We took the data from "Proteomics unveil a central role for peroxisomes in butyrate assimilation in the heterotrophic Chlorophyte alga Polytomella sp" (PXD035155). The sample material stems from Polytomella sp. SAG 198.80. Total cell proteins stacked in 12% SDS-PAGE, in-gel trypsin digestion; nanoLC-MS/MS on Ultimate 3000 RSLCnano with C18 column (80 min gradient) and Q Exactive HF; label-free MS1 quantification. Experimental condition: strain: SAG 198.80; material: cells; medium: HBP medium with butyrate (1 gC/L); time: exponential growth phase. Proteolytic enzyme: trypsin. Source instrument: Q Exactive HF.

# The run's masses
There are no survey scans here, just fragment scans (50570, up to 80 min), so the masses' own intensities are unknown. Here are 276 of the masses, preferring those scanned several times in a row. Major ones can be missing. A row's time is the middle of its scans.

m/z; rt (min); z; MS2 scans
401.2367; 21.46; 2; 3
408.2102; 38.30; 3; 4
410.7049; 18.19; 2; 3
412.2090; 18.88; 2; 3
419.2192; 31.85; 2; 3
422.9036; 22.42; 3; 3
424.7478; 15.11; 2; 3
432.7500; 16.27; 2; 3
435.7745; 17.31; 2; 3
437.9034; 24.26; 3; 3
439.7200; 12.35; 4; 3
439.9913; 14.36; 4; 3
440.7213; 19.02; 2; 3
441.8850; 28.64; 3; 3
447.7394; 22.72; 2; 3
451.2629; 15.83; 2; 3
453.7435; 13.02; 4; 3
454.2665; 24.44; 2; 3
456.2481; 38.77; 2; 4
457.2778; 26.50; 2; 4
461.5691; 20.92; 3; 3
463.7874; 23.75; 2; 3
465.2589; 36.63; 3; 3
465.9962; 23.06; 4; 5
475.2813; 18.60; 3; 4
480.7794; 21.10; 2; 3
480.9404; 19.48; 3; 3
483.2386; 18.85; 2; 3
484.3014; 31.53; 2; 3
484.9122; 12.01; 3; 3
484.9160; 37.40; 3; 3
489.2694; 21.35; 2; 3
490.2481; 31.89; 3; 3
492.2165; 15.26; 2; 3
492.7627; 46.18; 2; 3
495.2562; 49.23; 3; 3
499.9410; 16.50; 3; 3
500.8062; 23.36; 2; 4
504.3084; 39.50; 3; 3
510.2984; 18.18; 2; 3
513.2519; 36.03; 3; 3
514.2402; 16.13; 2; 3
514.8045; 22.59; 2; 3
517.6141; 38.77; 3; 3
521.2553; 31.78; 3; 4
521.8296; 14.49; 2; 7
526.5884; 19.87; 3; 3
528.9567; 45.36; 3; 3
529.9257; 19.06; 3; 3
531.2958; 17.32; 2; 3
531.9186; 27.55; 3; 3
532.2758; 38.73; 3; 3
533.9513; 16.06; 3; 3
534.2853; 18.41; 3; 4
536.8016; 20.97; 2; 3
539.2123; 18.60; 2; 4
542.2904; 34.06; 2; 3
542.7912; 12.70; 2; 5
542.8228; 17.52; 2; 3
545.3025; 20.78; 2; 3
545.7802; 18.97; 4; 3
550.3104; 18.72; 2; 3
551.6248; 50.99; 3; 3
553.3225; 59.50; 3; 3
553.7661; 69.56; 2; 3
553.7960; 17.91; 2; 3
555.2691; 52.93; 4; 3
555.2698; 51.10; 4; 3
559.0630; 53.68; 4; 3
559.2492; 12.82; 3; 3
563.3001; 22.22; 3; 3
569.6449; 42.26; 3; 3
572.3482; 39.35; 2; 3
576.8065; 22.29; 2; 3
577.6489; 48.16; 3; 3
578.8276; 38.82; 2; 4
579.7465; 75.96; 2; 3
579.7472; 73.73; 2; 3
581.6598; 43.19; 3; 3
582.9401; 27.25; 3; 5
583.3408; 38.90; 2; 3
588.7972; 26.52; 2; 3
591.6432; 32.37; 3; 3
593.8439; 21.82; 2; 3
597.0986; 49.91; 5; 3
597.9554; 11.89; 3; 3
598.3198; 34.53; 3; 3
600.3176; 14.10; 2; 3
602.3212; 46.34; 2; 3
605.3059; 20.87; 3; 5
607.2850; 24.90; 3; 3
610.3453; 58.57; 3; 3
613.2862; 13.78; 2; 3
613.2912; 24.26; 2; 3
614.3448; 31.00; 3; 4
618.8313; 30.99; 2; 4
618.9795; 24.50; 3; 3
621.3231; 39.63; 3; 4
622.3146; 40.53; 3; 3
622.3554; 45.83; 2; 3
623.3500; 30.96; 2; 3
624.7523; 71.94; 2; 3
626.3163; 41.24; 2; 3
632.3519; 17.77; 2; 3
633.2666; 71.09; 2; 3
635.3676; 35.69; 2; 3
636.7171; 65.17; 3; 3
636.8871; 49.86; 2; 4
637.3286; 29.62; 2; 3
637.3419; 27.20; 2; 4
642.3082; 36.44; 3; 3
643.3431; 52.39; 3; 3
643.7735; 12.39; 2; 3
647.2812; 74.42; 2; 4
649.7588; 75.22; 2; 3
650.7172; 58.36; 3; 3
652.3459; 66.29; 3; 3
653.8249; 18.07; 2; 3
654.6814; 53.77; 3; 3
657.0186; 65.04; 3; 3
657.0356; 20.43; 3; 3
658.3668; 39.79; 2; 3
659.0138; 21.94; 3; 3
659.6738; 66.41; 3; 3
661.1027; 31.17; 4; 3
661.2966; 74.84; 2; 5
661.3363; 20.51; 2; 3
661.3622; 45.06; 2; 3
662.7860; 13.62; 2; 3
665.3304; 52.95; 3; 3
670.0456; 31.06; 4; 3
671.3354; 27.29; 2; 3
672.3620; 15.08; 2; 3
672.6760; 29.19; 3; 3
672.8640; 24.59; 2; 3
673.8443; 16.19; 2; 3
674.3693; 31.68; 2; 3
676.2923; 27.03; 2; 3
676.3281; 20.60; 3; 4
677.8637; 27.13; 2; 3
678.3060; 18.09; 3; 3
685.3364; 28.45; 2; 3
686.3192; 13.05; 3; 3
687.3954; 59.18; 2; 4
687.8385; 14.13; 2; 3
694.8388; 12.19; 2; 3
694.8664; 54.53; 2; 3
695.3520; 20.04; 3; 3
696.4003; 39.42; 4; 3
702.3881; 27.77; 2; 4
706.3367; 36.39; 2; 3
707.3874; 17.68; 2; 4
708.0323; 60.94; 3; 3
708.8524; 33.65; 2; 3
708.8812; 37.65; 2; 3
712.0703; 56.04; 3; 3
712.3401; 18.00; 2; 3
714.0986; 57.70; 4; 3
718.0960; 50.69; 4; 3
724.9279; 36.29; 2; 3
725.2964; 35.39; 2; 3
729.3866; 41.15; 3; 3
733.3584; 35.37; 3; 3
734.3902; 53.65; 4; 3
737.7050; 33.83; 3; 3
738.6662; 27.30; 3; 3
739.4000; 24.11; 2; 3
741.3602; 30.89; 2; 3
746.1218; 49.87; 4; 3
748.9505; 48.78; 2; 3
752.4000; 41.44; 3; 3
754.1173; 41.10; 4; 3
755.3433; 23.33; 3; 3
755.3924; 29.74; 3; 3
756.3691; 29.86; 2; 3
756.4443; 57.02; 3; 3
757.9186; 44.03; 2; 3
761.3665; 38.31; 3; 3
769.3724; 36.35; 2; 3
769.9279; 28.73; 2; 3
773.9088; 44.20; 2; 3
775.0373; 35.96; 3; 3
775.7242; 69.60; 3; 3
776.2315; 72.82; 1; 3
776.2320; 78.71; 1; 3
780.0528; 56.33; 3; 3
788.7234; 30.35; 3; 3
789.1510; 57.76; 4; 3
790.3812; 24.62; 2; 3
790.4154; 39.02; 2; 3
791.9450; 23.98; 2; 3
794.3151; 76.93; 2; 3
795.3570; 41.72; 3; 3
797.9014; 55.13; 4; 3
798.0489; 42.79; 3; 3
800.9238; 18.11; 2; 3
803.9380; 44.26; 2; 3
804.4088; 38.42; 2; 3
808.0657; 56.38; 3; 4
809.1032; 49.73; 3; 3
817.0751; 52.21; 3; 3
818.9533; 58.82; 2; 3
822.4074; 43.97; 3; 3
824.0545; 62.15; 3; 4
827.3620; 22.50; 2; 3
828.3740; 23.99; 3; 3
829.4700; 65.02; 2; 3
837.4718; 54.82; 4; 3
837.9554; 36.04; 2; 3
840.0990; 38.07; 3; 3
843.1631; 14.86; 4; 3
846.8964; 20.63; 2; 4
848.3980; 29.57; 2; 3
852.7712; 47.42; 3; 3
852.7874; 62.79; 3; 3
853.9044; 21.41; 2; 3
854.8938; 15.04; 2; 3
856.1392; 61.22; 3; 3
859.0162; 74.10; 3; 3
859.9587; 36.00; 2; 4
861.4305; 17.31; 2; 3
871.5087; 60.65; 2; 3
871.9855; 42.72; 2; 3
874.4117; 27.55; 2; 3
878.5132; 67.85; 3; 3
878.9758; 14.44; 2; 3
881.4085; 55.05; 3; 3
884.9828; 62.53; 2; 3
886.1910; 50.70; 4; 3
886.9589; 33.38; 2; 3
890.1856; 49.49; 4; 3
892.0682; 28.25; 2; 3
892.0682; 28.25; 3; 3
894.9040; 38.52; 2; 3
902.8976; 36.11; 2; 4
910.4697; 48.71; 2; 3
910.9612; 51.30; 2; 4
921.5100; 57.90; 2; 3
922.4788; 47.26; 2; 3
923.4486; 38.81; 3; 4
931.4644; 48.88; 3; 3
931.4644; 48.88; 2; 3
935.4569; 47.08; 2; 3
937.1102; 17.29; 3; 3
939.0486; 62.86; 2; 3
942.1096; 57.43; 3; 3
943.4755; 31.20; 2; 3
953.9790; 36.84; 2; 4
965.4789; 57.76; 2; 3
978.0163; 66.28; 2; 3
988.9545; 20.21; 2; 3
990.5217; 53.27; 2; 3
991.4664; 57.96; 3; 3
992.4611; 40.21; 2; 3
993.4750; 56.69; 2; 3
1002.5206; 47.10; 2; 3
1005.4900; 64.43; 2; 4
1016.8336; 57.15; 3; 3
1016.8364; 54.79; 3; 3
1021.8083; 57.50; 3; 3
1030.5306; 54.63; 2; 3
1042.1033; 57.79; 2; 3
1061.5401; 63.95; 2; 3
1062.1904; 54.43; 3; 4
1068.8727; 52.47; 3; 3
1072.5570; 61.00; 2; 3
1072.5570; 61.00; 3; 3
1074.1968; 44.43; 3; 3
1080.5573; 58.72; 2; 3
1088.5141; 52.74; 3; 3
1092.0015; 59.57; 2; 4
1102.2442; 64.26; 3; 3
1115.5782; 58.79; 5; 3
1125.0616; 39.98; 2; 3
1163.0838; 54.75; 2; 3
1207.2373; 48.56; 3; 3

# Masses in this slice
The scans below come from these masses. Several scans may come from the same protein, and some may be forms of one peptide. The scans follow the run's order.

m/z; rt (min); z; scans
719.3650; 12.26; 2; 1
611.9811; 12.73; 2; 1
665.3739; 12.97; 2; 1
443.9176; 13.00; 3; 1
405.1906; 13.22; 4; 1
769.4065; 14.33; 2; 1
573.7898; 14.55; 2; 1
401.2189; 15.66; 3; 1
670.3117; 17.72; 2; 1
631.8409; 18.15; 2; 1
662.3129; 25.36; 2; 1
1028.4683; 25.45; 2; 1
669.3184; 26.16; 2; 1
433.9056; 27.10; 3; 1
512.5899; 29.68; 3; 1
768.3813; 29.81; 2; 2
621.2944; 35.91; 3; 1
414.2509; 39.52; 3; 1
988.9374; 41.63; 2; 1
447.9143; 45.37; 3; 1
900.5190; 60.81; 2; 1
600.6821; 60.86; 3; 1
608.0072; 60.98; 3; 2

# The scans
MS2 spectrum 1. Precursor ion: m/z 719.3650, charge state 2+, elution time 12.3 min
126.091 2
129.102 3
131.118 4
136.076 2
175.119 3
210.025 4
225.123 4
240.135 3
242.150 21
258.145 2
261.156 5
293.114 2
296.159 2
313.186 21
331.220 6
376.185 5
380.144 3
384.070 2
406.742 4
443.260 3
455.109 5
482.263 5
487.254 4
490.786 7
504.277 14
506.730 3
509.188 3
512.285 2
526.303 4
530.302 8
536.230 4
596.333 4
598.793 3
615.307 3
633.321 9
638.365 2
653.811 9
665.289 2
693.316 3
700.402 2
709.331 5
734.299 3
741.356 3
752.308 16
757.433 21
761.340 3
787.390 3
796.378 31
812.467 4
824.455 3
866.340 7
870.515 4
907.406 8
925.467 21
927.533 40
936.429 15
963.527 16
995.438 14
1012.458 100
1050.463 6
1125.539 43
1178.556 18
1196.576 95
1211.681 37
Suggested sequence: LQAISEYEKDNK
Estimated probability: 99%
Interpreted peaks:
ion	m/z
y8	1012.458
y10	1196.576
y9	1125.539
y6	796.378
b3	313.186
b2	242.150
y10-H2O	1178.556
y8-NH3	995.438
y4	504.277
y5	633.321
y11-H2O 2+	653.811
y7-H2O	907.406
y2	261.156
y3	376.185
YEKD internal	536.230
b2-NH3	225.123
y4-NH3	487.254
y10 2+	598.793
y5-H2O	615.307
SEYE internal	509.188
y1-H2O	129.102
SEY internal	380.144
EK-H2O internal	240.135
y8 2+	506.730
b7-H2O	787.390
b3-NH3	296.159
imm(Y)	136.076
EY internal	293.114
EK internal	258.145

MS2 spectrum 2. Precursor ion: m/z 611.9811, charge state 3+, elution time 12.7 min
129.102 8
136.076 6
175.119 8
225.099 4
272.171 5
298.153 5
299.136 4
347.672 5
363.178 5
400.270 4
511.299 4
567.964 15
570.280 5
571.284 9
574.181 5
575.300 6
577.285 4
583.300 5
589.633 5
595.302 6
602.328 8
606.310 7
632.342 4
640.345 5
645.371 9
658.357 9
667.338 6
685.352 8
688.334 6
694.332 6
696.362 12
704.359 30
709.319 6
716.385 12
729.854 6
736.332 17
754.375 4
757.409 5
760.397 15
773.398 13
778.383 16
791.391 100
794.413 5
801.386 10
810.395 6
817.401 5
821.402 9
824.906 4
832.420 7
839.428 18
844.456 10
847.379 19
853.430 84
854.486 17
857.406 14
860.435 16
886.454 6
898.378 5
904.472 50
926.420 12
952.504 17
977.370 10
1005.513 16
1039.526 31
Suggested sequence: KGEQELPGLTTEEKPR + a sodium ion in place of a proton (+21.982 Da) (site open)
Estimated probability: 90%
Interpreted peaks:
ion	m/z
y15 2+	853.430
b8	839.428
b9	952.504
y13 2+	760.397
y12 2+	696.362
b8-H2O	821.402
b6	685.352
y1	175.119
parent-NH3 3+	606.310
y10 2+	575.300
b13-NH3 2+	709.319
b6-H2O	667.338
y2	272.171
y3	400.270
y14 2+	824.906
y4-H2O	511.299

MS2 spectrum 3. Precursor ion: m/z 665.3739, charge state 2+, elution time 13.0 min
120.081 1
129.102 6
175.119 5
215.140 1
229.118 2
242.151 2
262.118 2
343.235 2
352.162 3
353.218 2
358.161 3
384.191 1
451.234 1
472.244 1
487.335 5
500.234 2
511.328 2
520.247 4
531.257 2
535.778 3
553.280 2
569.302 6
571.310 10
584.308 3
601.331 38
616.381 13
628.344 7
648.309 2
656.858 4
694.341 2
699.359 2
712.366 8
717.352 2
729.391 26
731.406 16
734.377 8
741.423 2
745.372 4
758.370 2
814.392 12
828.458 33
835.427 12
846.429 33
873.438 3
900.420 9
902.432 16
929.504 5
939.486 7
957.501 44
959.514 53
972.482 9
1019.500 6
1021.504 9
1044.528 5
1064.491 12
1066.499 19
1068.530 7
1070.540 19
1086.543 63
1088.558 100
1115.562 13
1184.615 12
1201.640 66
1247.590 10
Suggested sequence: KLEIDDEAKLR
Estimated probability: 99%
Interpreted peaks:
ion	m/z
y9	1088.558
y10	1201.640
y8	959.514
y10 2+	601.331
y7	846.429
y9-H2O	1070.540
y6	731.406
y5	616.381
y10-NH3	1184.615
y4	487.335
y1	175.119
parent-NH3 2+	656.858
EID internal	358.161
y9-H2O 2+	535.778
b3-H2O	353.218
a3	343.235
ID internal	229.118
Probably co-isolated: AAVEEVQPETVR [z=2] - b3 242.151, b5 500.234, y6 729.391, y7 828.458, y8 957.501, y9 1086.543

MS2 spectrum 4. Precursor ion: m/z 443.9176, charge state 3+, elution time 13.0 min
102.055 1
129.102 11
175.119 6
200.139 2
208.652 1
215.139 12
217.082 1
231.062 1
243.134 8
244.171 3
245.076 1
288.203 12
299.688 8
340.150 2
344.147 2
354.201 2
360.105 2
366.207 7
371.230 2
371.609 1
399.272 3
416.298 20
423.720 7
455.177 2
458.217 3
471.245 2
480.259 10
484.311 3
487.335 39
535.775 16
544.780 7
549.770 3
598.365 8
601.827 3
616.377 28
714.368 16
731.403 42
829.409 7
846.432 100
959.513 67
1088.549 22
Same neutral mass as scan 3, at another charge and at about the same time. Shared peaks include scan 3's y1, y4, y5, y6, y7, y8 and y9.
Suggested sequence: KLEIDDEAKLR
Estimated probability: 99%
Interpreted peaks:
ion	m/z
y7	846.432
y8	959.513
y6	731.403
y4	487.335
y5	616.377
y9	1088.549
y3	416.298
y9-H2O 2+	535.775
b6	714.368
LE-CO internal	215.139
y2	288.203
y8 2+	480.259
LE internal	243.134
y5-H2O	598.365
y5-H2O 2+	299.688
y7-NH3	829.409
y9 2+	544.780
y7 2+	423.720
y6 2+	366.207
y1	175.119
b4	484.311
y3-NH3	399.272
y4 2+	244.171
LEID internal	471.245
b3	371.230
DDE internal	360.105
IDD internal	344.147
y3-NH3 2+	200.139
b3-NH3	354.201
DD internal	231.062
imm(E)	102.055
DE internal	245.076
DE-CO internal	217.082
y3 2+	208.652

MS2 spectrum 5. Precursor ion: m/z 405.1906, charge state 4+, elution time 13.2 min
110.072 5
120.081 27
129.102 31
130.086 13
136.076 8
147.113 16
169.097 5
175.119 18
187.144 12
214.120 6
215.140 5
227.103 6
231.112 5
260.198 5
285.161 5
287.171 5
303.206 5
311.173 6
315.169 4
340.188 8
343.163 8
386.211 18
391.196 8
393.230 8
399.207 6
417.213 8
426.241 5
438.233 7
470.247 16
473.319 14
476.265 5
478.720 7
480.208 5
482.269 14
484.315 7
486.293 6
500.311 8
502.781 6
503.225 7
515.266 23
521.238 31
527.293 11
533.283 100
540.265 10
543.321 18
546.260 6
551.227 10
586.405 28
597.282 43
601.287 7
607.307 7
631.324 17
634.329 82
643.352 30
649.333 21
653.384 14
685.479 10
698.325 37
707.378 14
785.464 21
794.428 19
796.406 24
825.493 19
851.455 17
Suggested sequence: FKDAAEC[Carbamidomethyl]FKDC[Carbamidomethyl]VK
Estimated probability: 99%
Interpreted peaks:
ion	m/z
y1-H2O	129.102
y4	521.238
imm(F)	120.081
y6	796.406
b5-H2O	515.266
y5	649.333
y5-H2O	631.324
y1	147.113
y1-NH3	130.086
b3	391.196
y4-H2O	503.225
y7 2+	478.720

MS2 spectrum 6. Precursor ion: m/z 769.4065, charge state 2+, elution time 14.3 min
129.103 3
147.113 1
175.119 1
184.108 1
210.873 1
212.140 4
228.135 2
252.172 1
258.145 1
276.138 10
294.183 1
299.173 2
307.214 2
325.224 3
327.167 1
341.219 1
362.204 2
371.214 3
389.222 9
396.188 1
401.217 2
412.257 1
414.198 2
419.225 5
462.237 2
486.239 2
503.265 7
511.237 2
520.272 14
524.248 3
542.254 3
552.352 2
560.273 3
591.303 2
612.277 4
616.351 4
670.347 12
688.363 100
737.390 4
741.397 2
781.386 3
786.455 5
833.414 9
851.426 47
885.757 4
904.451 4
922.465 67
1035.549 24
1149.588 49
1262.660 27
Suggested sequence: M[Oxidation]KLNIAYPATGSQK
Estimated probability: 99%
Interpreted peaks:
ion	m/z
y7	688.363
y9	922.465
y11	1149.588
y8	851.426
y10	1035.549
y5	520.272
b2	276.138
b3	389.222
b4	503.265
y4	419.225
b7-CH4SO	786.455
b2-CH4SO	212.140
b5	616.351
y9-H2O	904.451
y1-H2O	129.103
b3-CH4SO	325.224
PATGSQ internal	542.254
b3-H2O	371.214
y3	362.204
PATGS internal	414.198
b4-NH3	486.239
b5-CH4SO	552.352
LN internal	228.135
NIA internal	299.173
NIAY internal	462.237
y4-H2O	401.217
LNIA internal	412.257
y2-NH3	258.145
LNI internal	341.219
y1	147.113
PATG internal	327.167

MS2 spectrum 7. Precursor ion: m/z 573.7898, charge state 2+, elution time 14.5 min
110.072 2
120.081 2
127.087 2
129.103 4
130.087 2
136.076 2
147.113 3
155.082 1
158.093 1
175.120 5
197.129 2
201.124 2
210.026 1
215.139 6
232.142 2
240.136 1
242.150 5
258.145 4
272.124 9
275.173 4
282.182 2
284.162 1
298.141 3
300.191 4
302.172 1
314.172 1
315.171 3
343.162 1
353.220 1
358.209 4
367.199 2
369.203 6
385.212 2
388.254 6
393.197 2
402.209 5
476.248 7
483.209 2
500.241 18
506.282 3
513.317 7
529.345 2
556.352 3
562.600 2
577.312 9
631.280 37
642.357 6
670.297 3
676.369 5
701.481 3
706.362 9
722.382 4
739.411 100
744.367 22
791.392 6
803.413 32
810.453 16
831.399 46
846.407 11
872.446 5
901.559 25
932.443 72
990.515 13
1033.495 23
Suggested sequence: GDVAPEALAM[Oxidation]R selected as M+1
Estimated probability: 80%
Interpreted peaks:
ion	m/z
y7-CH4SO	739.411
y7	803.413
y8-CH4SO	810.453
b3	272.124
y5	577.312
y6	706.362
y5-CH4SO	513.317
y6-CH4SO	642.357
y1	175.120
y7 2+	402.209
y4	506.282
y3	393.197
b4	343.162
y1-NH3	158.093

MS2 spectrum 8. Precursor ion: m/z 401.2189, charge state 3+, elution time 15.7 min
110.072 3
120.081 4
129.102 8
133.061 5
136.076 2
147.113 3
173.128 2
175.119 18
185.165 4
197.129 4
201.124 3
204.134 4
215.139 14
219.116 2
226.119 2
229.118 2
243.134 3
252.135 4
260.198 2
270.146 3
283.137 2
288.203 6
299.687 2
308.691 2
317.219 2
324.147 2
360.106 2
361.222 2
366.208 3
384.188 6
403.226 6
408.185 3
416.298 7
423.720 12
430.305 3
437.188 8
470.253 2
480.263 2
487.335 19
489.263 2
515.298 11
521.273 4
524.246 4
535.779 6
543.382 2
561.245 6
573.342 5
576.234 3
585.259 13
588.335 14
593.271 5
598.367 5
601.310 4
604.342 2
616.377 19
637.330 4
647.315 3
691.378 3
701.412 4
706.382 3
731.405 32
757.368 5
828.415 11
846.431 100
Against scan 4, this peptide measures about 128.10 Da lighter. Shared peaks include scan 4's y3, y4, y5, y6, y6 2+, y7, y7 2+ and y8 2+. Moved by the same mass: that scan's b3 to 243.134 (b2 here).
Suggested sequence: LEIDDEAKLR
Estimated probability: 99%
Interpreted peaks:
ion	m/z
y7	846.431
y6	731.405
y4	487.335
y5	616.377
y1	175.119
a2	215.139
y7 2+	423.720
y7-H2O	828.415
y3	416.298
y2	288.203
y9-H2O 2+	535.779
y5-H2O	598.367
y6 2+	366.208
ID-CO internal	201.124
b2	243.134
y5-H2O 2+	299.687
y8 2+	480.263
DDE internal	360.106
ID internal	229.118
y5 2+	308.691

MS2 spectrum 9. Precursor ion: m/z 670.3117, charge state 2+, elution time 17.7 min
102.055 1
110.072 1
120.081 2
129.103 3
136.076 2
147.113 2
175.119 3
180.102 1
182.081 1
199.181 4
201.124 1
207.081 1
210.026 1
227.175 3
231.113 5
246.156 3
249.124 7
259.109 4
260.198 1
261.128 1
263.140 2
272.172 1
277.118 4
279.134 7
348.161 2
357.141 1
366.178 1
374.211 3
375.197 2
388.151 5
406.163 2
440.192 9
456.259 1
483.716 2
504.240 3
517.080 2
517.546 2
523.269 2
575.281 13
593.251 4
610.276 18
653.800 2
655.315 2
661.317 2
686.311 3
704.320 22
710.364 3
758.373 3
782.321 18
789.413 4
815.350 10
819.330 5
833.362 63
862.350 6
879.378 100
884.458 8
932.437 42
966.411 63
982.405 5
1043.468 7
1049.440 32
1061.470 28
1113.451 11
Suggested sequence: LLM[Oxidation]SPGDQC[Carbamidomethyl]FR
Estimated probability: 99%
Interpreted peaks:
ion	m/z
y7	879.378
y8	966.411
y9-CH4SO	1049.440
y6	782.321
y4	610.276
y9	1113.451
y7 2+	440.192
y7-NH3	862.350
a2	199.181
y4-NH3	593.251
y1	175.119
b2	227.175
b3	374.211
imm(F)	120.081
LM[Oxidation]S internal	348.161
LM[Oxidation] internal	261.128
SPGD internal	357.141

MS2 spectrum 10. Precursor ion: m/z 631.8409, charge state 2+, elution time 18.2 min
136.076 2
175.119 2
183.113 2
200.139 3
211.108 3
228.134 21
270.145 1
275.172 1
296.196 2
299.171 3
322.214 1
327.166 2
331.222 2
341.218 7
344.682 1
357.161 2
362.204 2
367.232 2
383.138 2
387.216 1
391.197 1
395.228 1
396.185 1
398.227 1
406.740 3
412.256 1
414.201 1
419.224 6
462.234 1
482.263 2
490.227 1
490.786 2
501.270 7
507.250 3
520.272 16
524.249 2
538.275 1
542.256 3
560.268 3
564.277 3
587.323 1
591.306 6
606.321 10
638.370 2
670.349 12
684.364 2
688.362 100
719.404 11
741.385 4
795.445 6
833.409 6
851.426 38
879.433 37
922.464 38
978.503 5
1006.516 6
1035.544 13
Compared with scan 6, the neutral mass is about 275.13 Da lighter. Recurring here: scan 6's y3, y4, y5, y7, y8, y9 and y10. Shifted by that mass: that scan's b4 to 228.134 (b2 here), b5 to 341.218 (b3 here).
Suggested sequence: LNIAYPATGSQK
Estimated probability: 99%
Interpreted peaks:
ion	m/z
y7	688.362
y9	922.464
y8	851.426
b2	228.134
y5	520.272
y10	1035.544
y7-H2O	670.349
b3	341.218
y4	419.224
y8-H2O	833.409
y6	591.306
PATGSQ internal	542.256
NIA internal	299.171
a2	200.139
b2-NH3	211.108
PATG internal	327.166
y3	362.204
imm(Y)	136.076
PATGS internal	414.201
b4	412.256
y7 2+	344.682
y2	275.172
NIAY internal	462.234
PAT internal	270.145
b4-NH3	395.228
Probably co-isolated: DAPVC[Carbamidomethyl]IVTGSSR [z=2] - y1 175.119, y5 507.250, y6 606.321, y7 719.404, y8 879.433, y9 978.503

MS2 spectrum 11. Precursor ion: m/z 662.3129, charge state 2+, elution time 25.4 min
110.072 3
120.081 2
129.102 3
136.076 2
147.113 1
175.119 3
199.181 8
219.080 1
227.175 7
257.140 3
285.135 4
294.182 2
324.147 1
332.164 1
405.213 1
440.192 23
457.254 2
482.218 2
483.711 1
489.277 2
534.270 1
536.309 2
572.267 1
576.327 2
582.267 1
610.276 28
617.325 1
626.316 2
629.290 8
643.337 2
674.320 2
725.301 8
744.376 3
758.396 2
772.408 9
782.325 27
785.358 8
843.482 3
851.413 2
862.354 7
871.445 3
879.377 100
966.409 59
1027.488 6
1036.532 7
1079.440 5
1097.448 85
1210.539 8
Compared with scan 9, the neutral mass is about 16.00 Da lighter. Shared peaks include that scan's b2, y1, y4, y6, y7, y7 2+ and y8. Shifted by that mass: scan 9's y9 to 1097.448.
Suggested sequence: LLMSPGDQC[Carbamidomethyl]FR
Estimated probability: 99%
Interpreted peaks:
ion	m/z
y7	879.377
y9	1097.448
y8	966.409
y4	610.276
y6	782.325
y7 2+	440.192
y5	725.301
a2	199.181
y10	1210.539
b2	227.175
y7-NH3	862.354
y9-H2O	1079.440
y1	175.119
y3	482.218
imm(F)	120.081
MS internal	219.080
y8 2+	483.711
LMS internal	332.164
Probably co-isolated: HFSVEGQLEFK [z=2] - y1 147.113, b2 285.135, y2 294.182, y4 536.309, b7 785.358, b9 1027.488, y9 1036.532

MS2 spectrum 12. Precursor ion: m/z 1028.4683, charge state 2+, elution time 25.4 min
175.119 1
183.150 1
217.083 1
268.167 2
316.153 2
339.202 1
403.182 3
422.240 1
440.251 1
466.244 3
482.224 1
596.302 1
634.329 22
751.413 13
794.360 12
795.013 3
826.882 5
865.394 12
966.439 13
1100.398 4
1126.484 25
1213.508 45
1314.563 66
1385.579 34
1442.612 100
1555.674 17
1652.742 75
Suggested sequence: TDVSPLGATSC[Carbamidomethyl]TAC[Carbamidomethyl]PAGSFR selected as M+1
Estimated probability: 99%
Interpreted peaks:
ion	m/z
y14	1442.612
y16	1652.742
y12	1314.563
y11	1213.508
y13	1385.579
y10	1126.484
y6	634.329
y15	1555.674
y9	966.439
y8	865.394
y7	794.360
y16 2+	826.882
y4	466.244
b4	403.182
b3	316.153
PLG internal	268.167
PLGAT internal	440.251
b2	217.083
PLGA internal	339.202
y1	175.119
b5-H2O	482.224

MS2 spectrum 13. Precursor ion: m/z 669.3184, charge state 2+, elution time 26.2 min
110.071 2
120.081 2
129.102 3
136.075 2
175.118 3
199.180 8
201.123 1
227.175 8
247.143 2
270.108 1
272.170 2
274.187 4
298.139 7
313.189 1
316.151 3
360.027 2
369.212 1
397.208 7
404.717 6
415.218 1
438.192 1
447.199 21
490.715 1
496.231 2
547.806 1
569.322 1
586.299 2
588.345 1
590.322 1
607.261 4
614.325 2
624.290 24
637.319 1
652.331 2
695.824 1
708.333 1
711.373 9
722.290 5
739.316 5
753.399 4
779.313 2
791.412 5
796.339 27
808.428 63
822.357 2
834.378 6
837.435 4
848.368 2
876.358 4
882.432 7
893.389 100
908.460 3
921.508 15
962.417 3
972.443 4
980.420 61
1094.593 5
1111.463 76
Against scan 11, this peptide measures about 14.01 Da heavier. Shared peaks include scan 11's b2 and y1. Shifted by that mass: that scan's y3 to 496.231, y4 to 624.290, y5 to 739.316, y6 to 796.339, y7 to 893.389.
Suggested sequence: LLMSPGDQC[Propionamide]FR
Estimated probability: 75%
Interpreted peaks:
ion	m/z
y7	893.389
y9	1111.463
y8	980.420
y6	796.339
y4	624.290
y7 2+	447.199
a2	199.180
b2	227.175
y5-NH3	722.290
y5	739.316
y4-NH3	607.261
y7-NH3	876.358
y1	175.118
y8-H2O	962.417
y6-NH3	779.313
y3	496.231
imm(F)	120.081
y8 2+	490.715
y7-H2O 2+	438.192
PGD internal	270.108

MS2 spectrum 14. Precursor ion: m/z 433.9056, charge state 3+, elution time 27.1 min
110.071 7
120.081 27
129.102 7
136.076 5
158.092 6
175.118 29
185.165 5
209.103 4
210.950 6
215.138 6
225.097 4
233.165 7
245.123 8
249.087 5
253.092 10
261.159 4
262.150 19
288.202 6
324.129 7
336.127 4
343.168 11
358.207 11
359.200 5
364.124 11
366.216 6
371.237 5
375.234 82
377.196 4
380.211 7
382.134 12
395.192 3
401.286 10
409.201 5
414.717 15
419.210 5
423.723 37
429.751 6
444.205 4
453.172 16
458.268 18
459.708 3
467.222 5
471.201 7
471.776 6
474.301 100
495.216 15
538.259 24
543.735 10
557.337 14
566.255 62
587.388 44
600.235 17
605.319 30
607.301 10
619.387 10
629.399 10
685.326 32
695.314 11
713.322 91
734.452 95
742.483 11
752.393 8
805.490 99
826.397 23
Suggested sequence: LEDHAFIVLSR
Estimated probability: 99%
Interpreted peaks:
ion	m/z
y4	474.301
y7	805.490
y6	734.452
b6	713.322
y3	375.234
b5	566.255
y5	587.388
a6	685.326
y1	175.118
imm(F)	120.081
a5	538.259
b7	826.397
y2	262.150
EDHA internal	453.172
b4	495.216
EDH internal	382.134
b6-H2O	695.314
y3-NH3	358.207
EDH-H2O internal	364.124
DH internal	253.092
y2-NH3	245.123
imm(H)	110.071
FI-CO internal	233.165
DHA internal	324.129
y8 2+	471.776
a2	215.138
y1-NH3	158.092
a4	467.222
DH-CO internal	225.097
HA internal	209.103
FI internal	261.159

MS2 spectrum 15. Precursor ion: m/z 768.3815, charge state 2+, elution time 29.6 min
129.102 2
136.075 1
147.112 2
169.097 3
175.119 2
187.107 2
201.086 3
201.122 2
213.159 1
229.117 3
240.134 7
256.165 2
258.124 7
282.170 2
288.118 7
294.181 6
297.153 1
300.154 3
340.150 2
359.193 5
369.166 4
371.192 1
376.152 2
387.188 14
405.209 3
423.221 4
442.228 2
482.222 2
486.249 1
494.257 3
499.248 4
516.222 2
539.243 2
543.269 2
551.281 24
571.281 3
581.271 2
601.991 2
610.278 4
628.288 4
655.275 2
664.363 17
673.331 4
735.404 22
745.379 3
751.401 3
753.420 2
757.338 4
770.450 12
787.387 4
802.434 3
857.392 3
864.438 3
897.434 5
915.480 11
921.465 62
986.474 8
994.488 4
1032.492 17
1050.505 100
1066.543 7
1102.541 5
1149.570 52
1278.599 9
Suggested sequence: VSAEVEGEALGAEFK
Estimated probability: 99%
Interpreted peaks:
ion	m/z
y10	1050.505
y9	921.465
y11	1149.570
y5	551.281
y7	735.404
y6	664.363
y10-H2O	1032.492
b4	387.188
y12	1278.599
SAE internal	288.118
b3-H2O	240.134
y2	294.181
y7-H2O 2+	359.193
y3	423.221
y8	864.438
y4	494.257
y3-H2O	405.209
AE internal	201.086
AEV internal	300.154
b2-H2O	169.097
EV internal	229.117
y1-H2O	129.102
b2	187.107
EV-CO internal	201.122
y1	147.112
GEAL internal	371.192
b5	486.249

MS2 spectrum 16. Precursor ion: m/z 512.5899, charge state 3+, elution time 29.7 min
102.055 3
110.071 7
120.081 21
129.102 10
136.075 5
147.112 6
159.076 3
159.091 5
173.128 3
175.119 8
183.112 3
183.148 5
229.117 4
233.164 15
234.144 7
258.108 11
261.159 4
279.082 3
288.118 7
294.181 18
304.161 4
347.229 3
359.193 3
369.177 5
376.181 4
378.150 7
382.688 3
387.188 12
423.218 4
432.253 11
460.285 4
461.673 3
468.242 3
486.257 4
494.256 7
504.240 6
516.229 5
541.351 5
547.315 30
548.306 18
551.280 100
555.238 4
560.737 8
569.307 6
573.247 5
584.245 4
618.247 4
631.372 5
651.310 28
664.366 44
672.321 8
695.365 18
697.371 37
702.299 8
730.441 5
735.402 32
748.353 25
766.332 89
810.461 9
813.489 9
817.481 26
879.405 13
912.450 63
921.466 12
Same neutral mass as scan 15, at another charge and at about the same time. Shared peaks include scan 15's y1, y2, y3, y4, y5, y6, y7 and y9.
Suggested sequence: VSAEVEGEALGAEFK
Estimated probability: 99%
Interpreted peaks:
ion	m/z
y5	551.280
y6	664.366
y7	735.402
imm(F)	120.081
y2	294.181
b4	387.188
y9	921.466
GEA internal	258.108
y1-H2O	129.102
b7	672.321
y4	494.256
SAE internal	288.118
y1	147.112
b4-H2O	369.177
y3	423.218
b5	486.257
imm(E)	102.055
a4	359.193
b5-H2O	468.242

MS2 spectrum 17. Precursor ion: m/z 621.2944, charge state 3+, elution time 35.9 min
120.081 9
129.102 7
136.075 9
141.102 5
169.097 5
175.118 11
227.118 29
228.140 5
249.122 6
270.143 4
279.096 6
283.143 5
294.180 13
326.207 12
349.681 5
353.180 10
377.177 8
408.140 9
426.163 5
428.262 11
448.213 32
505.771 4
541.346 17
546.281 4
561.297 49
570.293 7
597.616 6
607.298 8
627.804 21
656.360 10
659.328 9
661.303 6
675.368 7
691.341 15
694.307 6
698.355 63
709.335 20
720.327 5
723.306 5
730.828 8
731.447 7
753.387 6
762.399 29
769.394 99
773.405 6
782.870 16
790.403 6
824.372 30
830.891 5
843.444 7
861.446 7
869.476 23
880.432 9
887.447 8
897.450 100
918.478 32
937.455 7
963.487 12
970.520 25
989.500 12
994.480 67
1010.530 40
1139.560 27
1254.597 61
Suggested sequence: APEFYDEIQAHIASDR
Estimated probability: 99%
Interpreted peaks:
ion	m/z
y8	897.450
y7	769.394
y6	698.355
y11	1254.597
y5	561.297
y9	1010.530
y4	448.213
y11 2+	627.804
y12 2+	709.335
y13 2+	782.870
y1	175.118
YDE internal	408.140
imm(F)	120.081
imm(Y)	136.075
y8-NH3	880.432
y3	377.177
y10 2+	570.293
y15 3+	597.616
YD internal	279.096
b2	169.097
y6 2+	349.681
a2	141.102
FYD internal	426.163
a3	270.143
y9 2+	505.771

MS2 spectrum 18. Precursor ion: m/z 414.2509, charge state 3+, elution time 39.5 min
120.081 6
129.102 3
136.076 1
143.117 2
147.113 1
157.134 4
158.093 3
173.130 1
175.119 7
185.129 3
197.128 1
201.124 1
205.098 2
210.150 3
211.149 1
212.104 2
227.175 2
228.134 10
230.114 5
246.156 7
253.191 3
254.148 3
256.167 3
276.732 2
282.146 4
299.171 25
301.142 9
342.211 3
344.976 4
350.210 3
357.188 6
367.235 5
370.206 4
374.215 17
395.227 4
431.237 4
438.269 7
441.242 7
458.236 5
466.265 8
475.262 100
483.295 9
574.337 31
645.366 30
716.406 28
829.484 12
Suggested sequence: LNALLAAVTQAR
Estimated probability: 99%
Interpreted peaks:
ion	m/z
y4	475.262
y5	574.337
y6	645.366
y7	716.406
b3	299.171
y3	374.215
y8	829.484
b2	228.134
y2	246.156
y1	175.119
y3-NH3	357.188
y4-NH3	458.236
TQ internal	230.114
b4-NH3	395.227
AL-CO internal	157.134
b3-NH3	282.146
y1-NH3	158.093
AL internal	185.129
LAA internal	256.167
LL internal	227.175
TQ-H2O internal	212.104
VT internal	201.124
VT-CO internal	173.130

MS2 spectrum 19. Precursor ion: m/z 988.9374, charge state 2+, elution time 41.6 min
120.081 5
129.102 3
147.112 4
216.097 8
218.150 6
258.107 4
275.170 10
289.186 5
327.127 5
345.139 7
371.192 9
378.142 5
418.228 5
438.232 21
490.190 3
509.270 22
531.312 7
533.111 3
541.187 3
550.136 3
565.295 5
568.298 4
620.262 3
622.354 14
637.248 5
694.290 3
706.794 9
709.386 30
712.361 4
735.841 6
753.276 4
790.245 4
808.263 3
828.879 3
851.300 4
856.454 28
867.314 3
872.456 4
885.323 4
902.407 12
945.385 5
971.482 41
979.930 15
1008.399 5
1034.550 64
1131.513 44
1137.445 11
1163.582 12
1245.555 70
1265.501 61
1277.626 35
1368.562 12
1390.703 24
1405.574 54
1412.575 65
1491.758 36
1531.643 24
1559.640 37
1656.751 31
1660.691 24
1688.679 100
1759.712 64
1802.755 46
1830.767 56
Suggested sequence: [Acetyl]-MFGEESEREQFFEAAK
Estimated probability: 99%
Interpreted peaks:
ion	m/z
b13	1688.679
b11	1412.575
b14	1759.712
b10	1265.501
b15	1830.767
a15	1802.755
b12	1559.640
y14	1656.751
a12	1531.643
a13	1660.691
parent-H2O 2+	979.930
y15 2+	902.407
b9	1137.445
b11 2+	706.794
y2	218.150
y12 2+	735.841
imm(F)	120.081
y3	289.186
b3	378.142
y4	418.228
b8	1008.399
y5	565.295
y1	147.112
y6	712.361
EQ internal	258.107
y14 2+	828.879
y1-H2O	129.102

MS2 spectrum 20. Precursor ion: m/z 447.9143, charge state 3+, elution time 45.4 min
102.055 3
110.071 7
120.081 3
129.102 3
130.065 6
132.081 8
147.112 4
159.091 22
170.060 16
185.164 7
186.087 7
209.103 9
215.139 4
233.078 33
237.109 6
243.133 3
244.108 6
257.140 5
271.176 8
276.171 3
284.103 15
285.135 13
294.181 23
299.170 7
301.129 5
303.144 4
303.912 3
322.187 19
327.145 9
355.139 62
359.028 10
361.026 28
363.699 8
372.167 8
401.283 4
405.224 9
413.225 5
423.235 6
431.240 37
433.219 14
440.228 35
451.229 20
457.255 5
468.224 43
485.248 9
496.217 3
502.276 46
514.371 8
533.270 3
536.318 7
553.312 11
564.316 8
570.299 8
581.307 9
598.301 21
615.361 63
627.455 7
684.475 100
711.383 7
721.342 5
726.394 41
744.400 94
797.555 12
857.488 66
Suggested sequence: WGGALLELAHFK
Estimated probability: 99%
Interpreted peaks:
ion	m/z
y6	744.400
y7	857.488
y5	615.361
y4	502.276
y6-H2O	726.394
y3	431.240
y2	294.181
imm(W)	159.091
ELAH internal	451.229
LAH internal	322.187
HF internal	285.135
b5	485.248
AH internal	209.103
b4	372.167
y6-H2O 2+	363.699
GGAL internal	299.170
imm(H)	110.071
GGA internal	186.087
b2	244.108
HF-CO internal	257.140
b3	301.129
a5	457.255
y1	147.112
LE-CO internal	215.139
y1-H2O	129.102
imm(E)	102.055
imm(F)	120.081
y2-H2O	276.171
LE internal	243.133
Probably co-isolated: VLGLIILR [z=2] - y3 401.283, y4 514.371, y5 627.455, y6 684.475, y7 797.555

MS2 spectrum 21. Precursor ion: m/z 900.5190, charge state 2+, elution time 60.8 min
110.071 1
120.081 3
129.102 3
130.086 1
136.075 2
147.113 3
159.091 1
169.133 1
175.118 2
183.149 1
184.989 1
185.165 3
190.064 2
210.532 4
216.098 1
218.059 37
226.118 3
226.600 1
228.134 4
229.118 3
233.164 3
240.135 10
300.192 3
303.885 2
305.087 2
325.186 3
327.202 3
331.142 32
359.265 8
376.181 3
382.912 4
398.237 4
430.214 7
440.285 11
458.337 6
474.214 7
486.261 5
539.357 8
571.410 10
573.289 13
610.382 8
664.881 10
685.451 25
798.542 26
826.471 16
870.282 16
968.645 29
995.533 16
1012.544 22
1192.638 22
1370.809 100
Suggested sequence: GC[Carbamidomethyl]IVSSDLAVLNLVIVK
Estimated probability: 99%
Interpreted peaks:
ion	m/z
y13	1370.809
b2	218.059
b3	331.142
y9	968.645
y7	798.542
y6	685.451
VLNL internal	440.285
y5	571.410
y3	359.265
b4	430.214
y4	458.337
AVLN internal	398.237
LN internal	228.134
VLN internal	327.202
IVS internal	300.192
y1	147.113
y1-H2O	129.102
DL internal	229.118
a2	190.064
y1-NH3	130.086

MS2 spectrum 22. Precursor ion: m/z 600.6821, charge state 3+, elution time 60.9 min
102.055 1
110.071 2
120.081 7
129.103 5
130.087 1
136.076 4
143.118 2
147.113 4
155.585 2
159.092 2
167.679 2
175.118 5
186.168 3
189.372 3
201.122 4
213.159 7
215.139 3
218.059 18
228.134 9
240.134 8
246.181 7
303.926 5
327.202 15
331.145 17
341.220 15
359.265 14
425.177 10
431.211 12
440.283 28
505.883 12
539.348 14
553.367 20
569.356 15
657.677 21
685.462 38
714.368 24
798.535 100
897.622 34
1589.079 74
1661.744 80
Same neutral mass as scan 21, in a different charge state and at about the same time. Shared peaks include scan 21's b2, b3, y1, y3 and y6.
Suggested sequence: GC[Carbamidomethyl]IVSSDLAVLNLVIVK
Estimated probability: 99%
Interpreted peaks:
ion	m/z
y6	685.462
VLNL internal	440.283
b2	218.059
b3	331.145
VLN internal	327.202
LNL internal	341.220
y3	359.265
y2	246.181
y1-H2O	129.103
y1	147.113
y1-NH3	130.087

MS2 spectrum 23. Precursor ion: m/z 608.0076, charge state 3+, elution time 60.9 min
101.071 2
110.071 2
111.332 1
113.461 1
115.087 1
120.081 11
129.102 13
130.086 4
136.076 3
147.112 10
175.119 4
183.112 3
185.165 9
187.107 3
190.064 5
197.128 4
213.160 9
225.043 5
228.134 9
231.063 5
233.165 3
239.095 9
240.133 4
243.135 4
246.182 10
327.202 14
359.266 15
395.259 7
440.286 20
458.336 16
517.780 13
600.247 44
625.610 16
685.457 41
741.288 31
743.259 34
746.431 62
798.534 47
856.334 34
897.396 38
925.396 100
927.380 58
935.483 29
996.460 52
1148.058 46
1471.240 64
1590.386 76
Compared with scan 22, this peptide measures about 21.98 Da heavier. The peaks in common include scan 22's y1, y2, y3 and y6.
Suggested sequence: GC[Carbamidomethyl]IVSSDLAVLNLVIVK + a sodium ion in place of a proton (+21.982 Da) (site open)
Estimated probability: 90%
Interpreted peaks:
ion	m/z
b9	925.396
y14 2+	746.431
y7	798.534
y6	685.457
b7	741.288
VLNL internal	440.286
y4	458.336
y3	359.266
VLN internal	327.202
y1-H2O	129.102
y2	246.182
y1	147.112
a2	190.064
y1-NH3	130.086

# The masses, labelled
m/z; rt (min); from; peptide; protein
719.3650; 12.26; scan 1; LQAISEYEKDNK; Mitochondrial import receptor subunit TOM20 (A0A7S0VMK6)
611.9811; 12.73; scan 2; KGEQELPGLTTEEKPR + a sodium ion in place of a proton (+21.982 Da) (site open); 40S ribosomal protein S6 (A0A7S0UK36)
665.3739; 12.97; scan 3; KLEIDDEAKLR; 40S ribosomal protein S6 (A0A7S0UK36)
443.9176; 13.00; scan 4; KLEIDDEAKLR; 40S ribosomal protein S6 (A0A7S0UK36)
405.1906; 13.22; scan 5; FKDAAEC[Carbamidomethyl]FKDC[Carbamidomethyl]VK; Mitochondrial import receptor subunit TOM20 (A0A7S0VMK6)
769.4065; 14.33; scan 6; M[Oxidation]KLNIAYPATGSQK; 40S ribosomal protein S6 (A0A7S0UK36)
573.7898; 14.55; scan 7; GDVAPEALAM[Oxidation]R selected as M+1 (uncertain); Uncharacterized protein (A0A7S0VE84), if the peptide is right
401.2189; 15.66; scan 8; LEIDDEAKLR; 40S ribosomal protein S6 (A0A7S0UK36)
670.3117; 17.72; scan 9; LLM[Oxidation]SPGDQC[Carbamidomethyl]FR; 40S ribosomal protein S6 (A0A7S0UK36)
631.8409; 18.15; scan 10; LNIAYPATGSQK; 40S ribosomal protein S6 (A0A7S0UK36)
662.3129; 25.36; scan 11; LLMSPGDQC[Carbamidomethyl]FR; 40S ribosomal protein S6 (A0A7S0UK36)
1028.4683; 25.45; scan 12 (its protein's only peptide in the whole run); TDVSPLGATSC[Carbamidomethyl]TAC[Carbamidomethyl]PAGSFR selected as M+1; Tyrosine-protein kinase ephrin type A/B receptor-like domain-containing protein (A0A7S0YST7) (rests on one peptide)
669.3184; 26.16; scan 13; LLMSPGDQC[Propionamide]FR (uncertain); 40S ribosomal protein S6 (A0A7S0UK36), if the peptide is right
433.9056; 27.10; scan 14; LEDHAFIVLSR; Uncharacterized protein (A0A7S0VE84)
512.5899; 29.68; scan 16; VSAEVEGEALGAEFK; 40S ribosomal protein S6 (A0A7S0UK36)
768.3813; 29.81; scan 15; VSAEVEGEALGAEFK; 40S ribosomal protein S6 (A0A7S0UK36)
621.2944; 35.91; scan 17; APEFYDEIQAHIASDR; Mitochondrial import receptor subunit TOM20 (A0A7S0VMK6)
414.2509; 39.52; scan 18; LNALLAAVTQAR; Uncharacterized protein (A0A7S0VE84)
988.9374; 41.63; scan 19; [Acetyl]-MFGEESEREQFFEAAK; Mitochondrial import receptor subunit TOM20 (A0A7S0VMK6)
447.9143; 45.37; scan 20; WGGALLELAHFK; Mitochondrial import receptor subunit TOM20 (A0A7S0VMK6)
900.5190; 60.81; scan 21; GC[Carbamidomethyl]IVSSDLAVLNLVIVK; 40S ribosomal protein S6 (A0A7S0UK36)
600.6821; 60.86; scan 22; GC[Carbamidomethyl]IVSSDLAVLNLVIVK; 40S ribosomal protein S6 (A0A7S0UK36)
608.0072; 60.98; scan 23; GC[Carbamidomethyl]IVSSDLAVLNLVIVK and a sodium ion in place of a proton (+21.982 Da), position not fixed by the fragments; 40S ribosomal protein S6 (A0A7S0UK36)

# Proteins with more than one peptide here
- Scans 1, 5, 17, 19 and 20: 5 peptides of Mitochondrial import receptor subunit TOM20 (PPAR00522_LOCUS22464, A0A7S0VMK6, Polytomella parva). These scans cover residues 1-28, 36-47, 101-113 and 131-146 of its 191 residues.
- Scans 2, 3, 4, 6, 8, 9, 10, 11, 15, 16, 21, 22 and 23: 8 peptides of 40S ribosomal protein S6 (PPAR00522_LOCUS1364, A0A7S0UK36, Polytomella parva). These scans cover residues 1-25, 32-46, 75-85 and 101-133 of its 250 residues. Scan 13 may belong here too.
- Scans 14 and 18: 2 peptides of Uncharacterized protein (PPAR00522_LOCUS17258, A0A7S0VE84, Polytomella parva). These scans cover residues 13-24 and 57-67 of its 111 residues. Scan 7 may belong here too.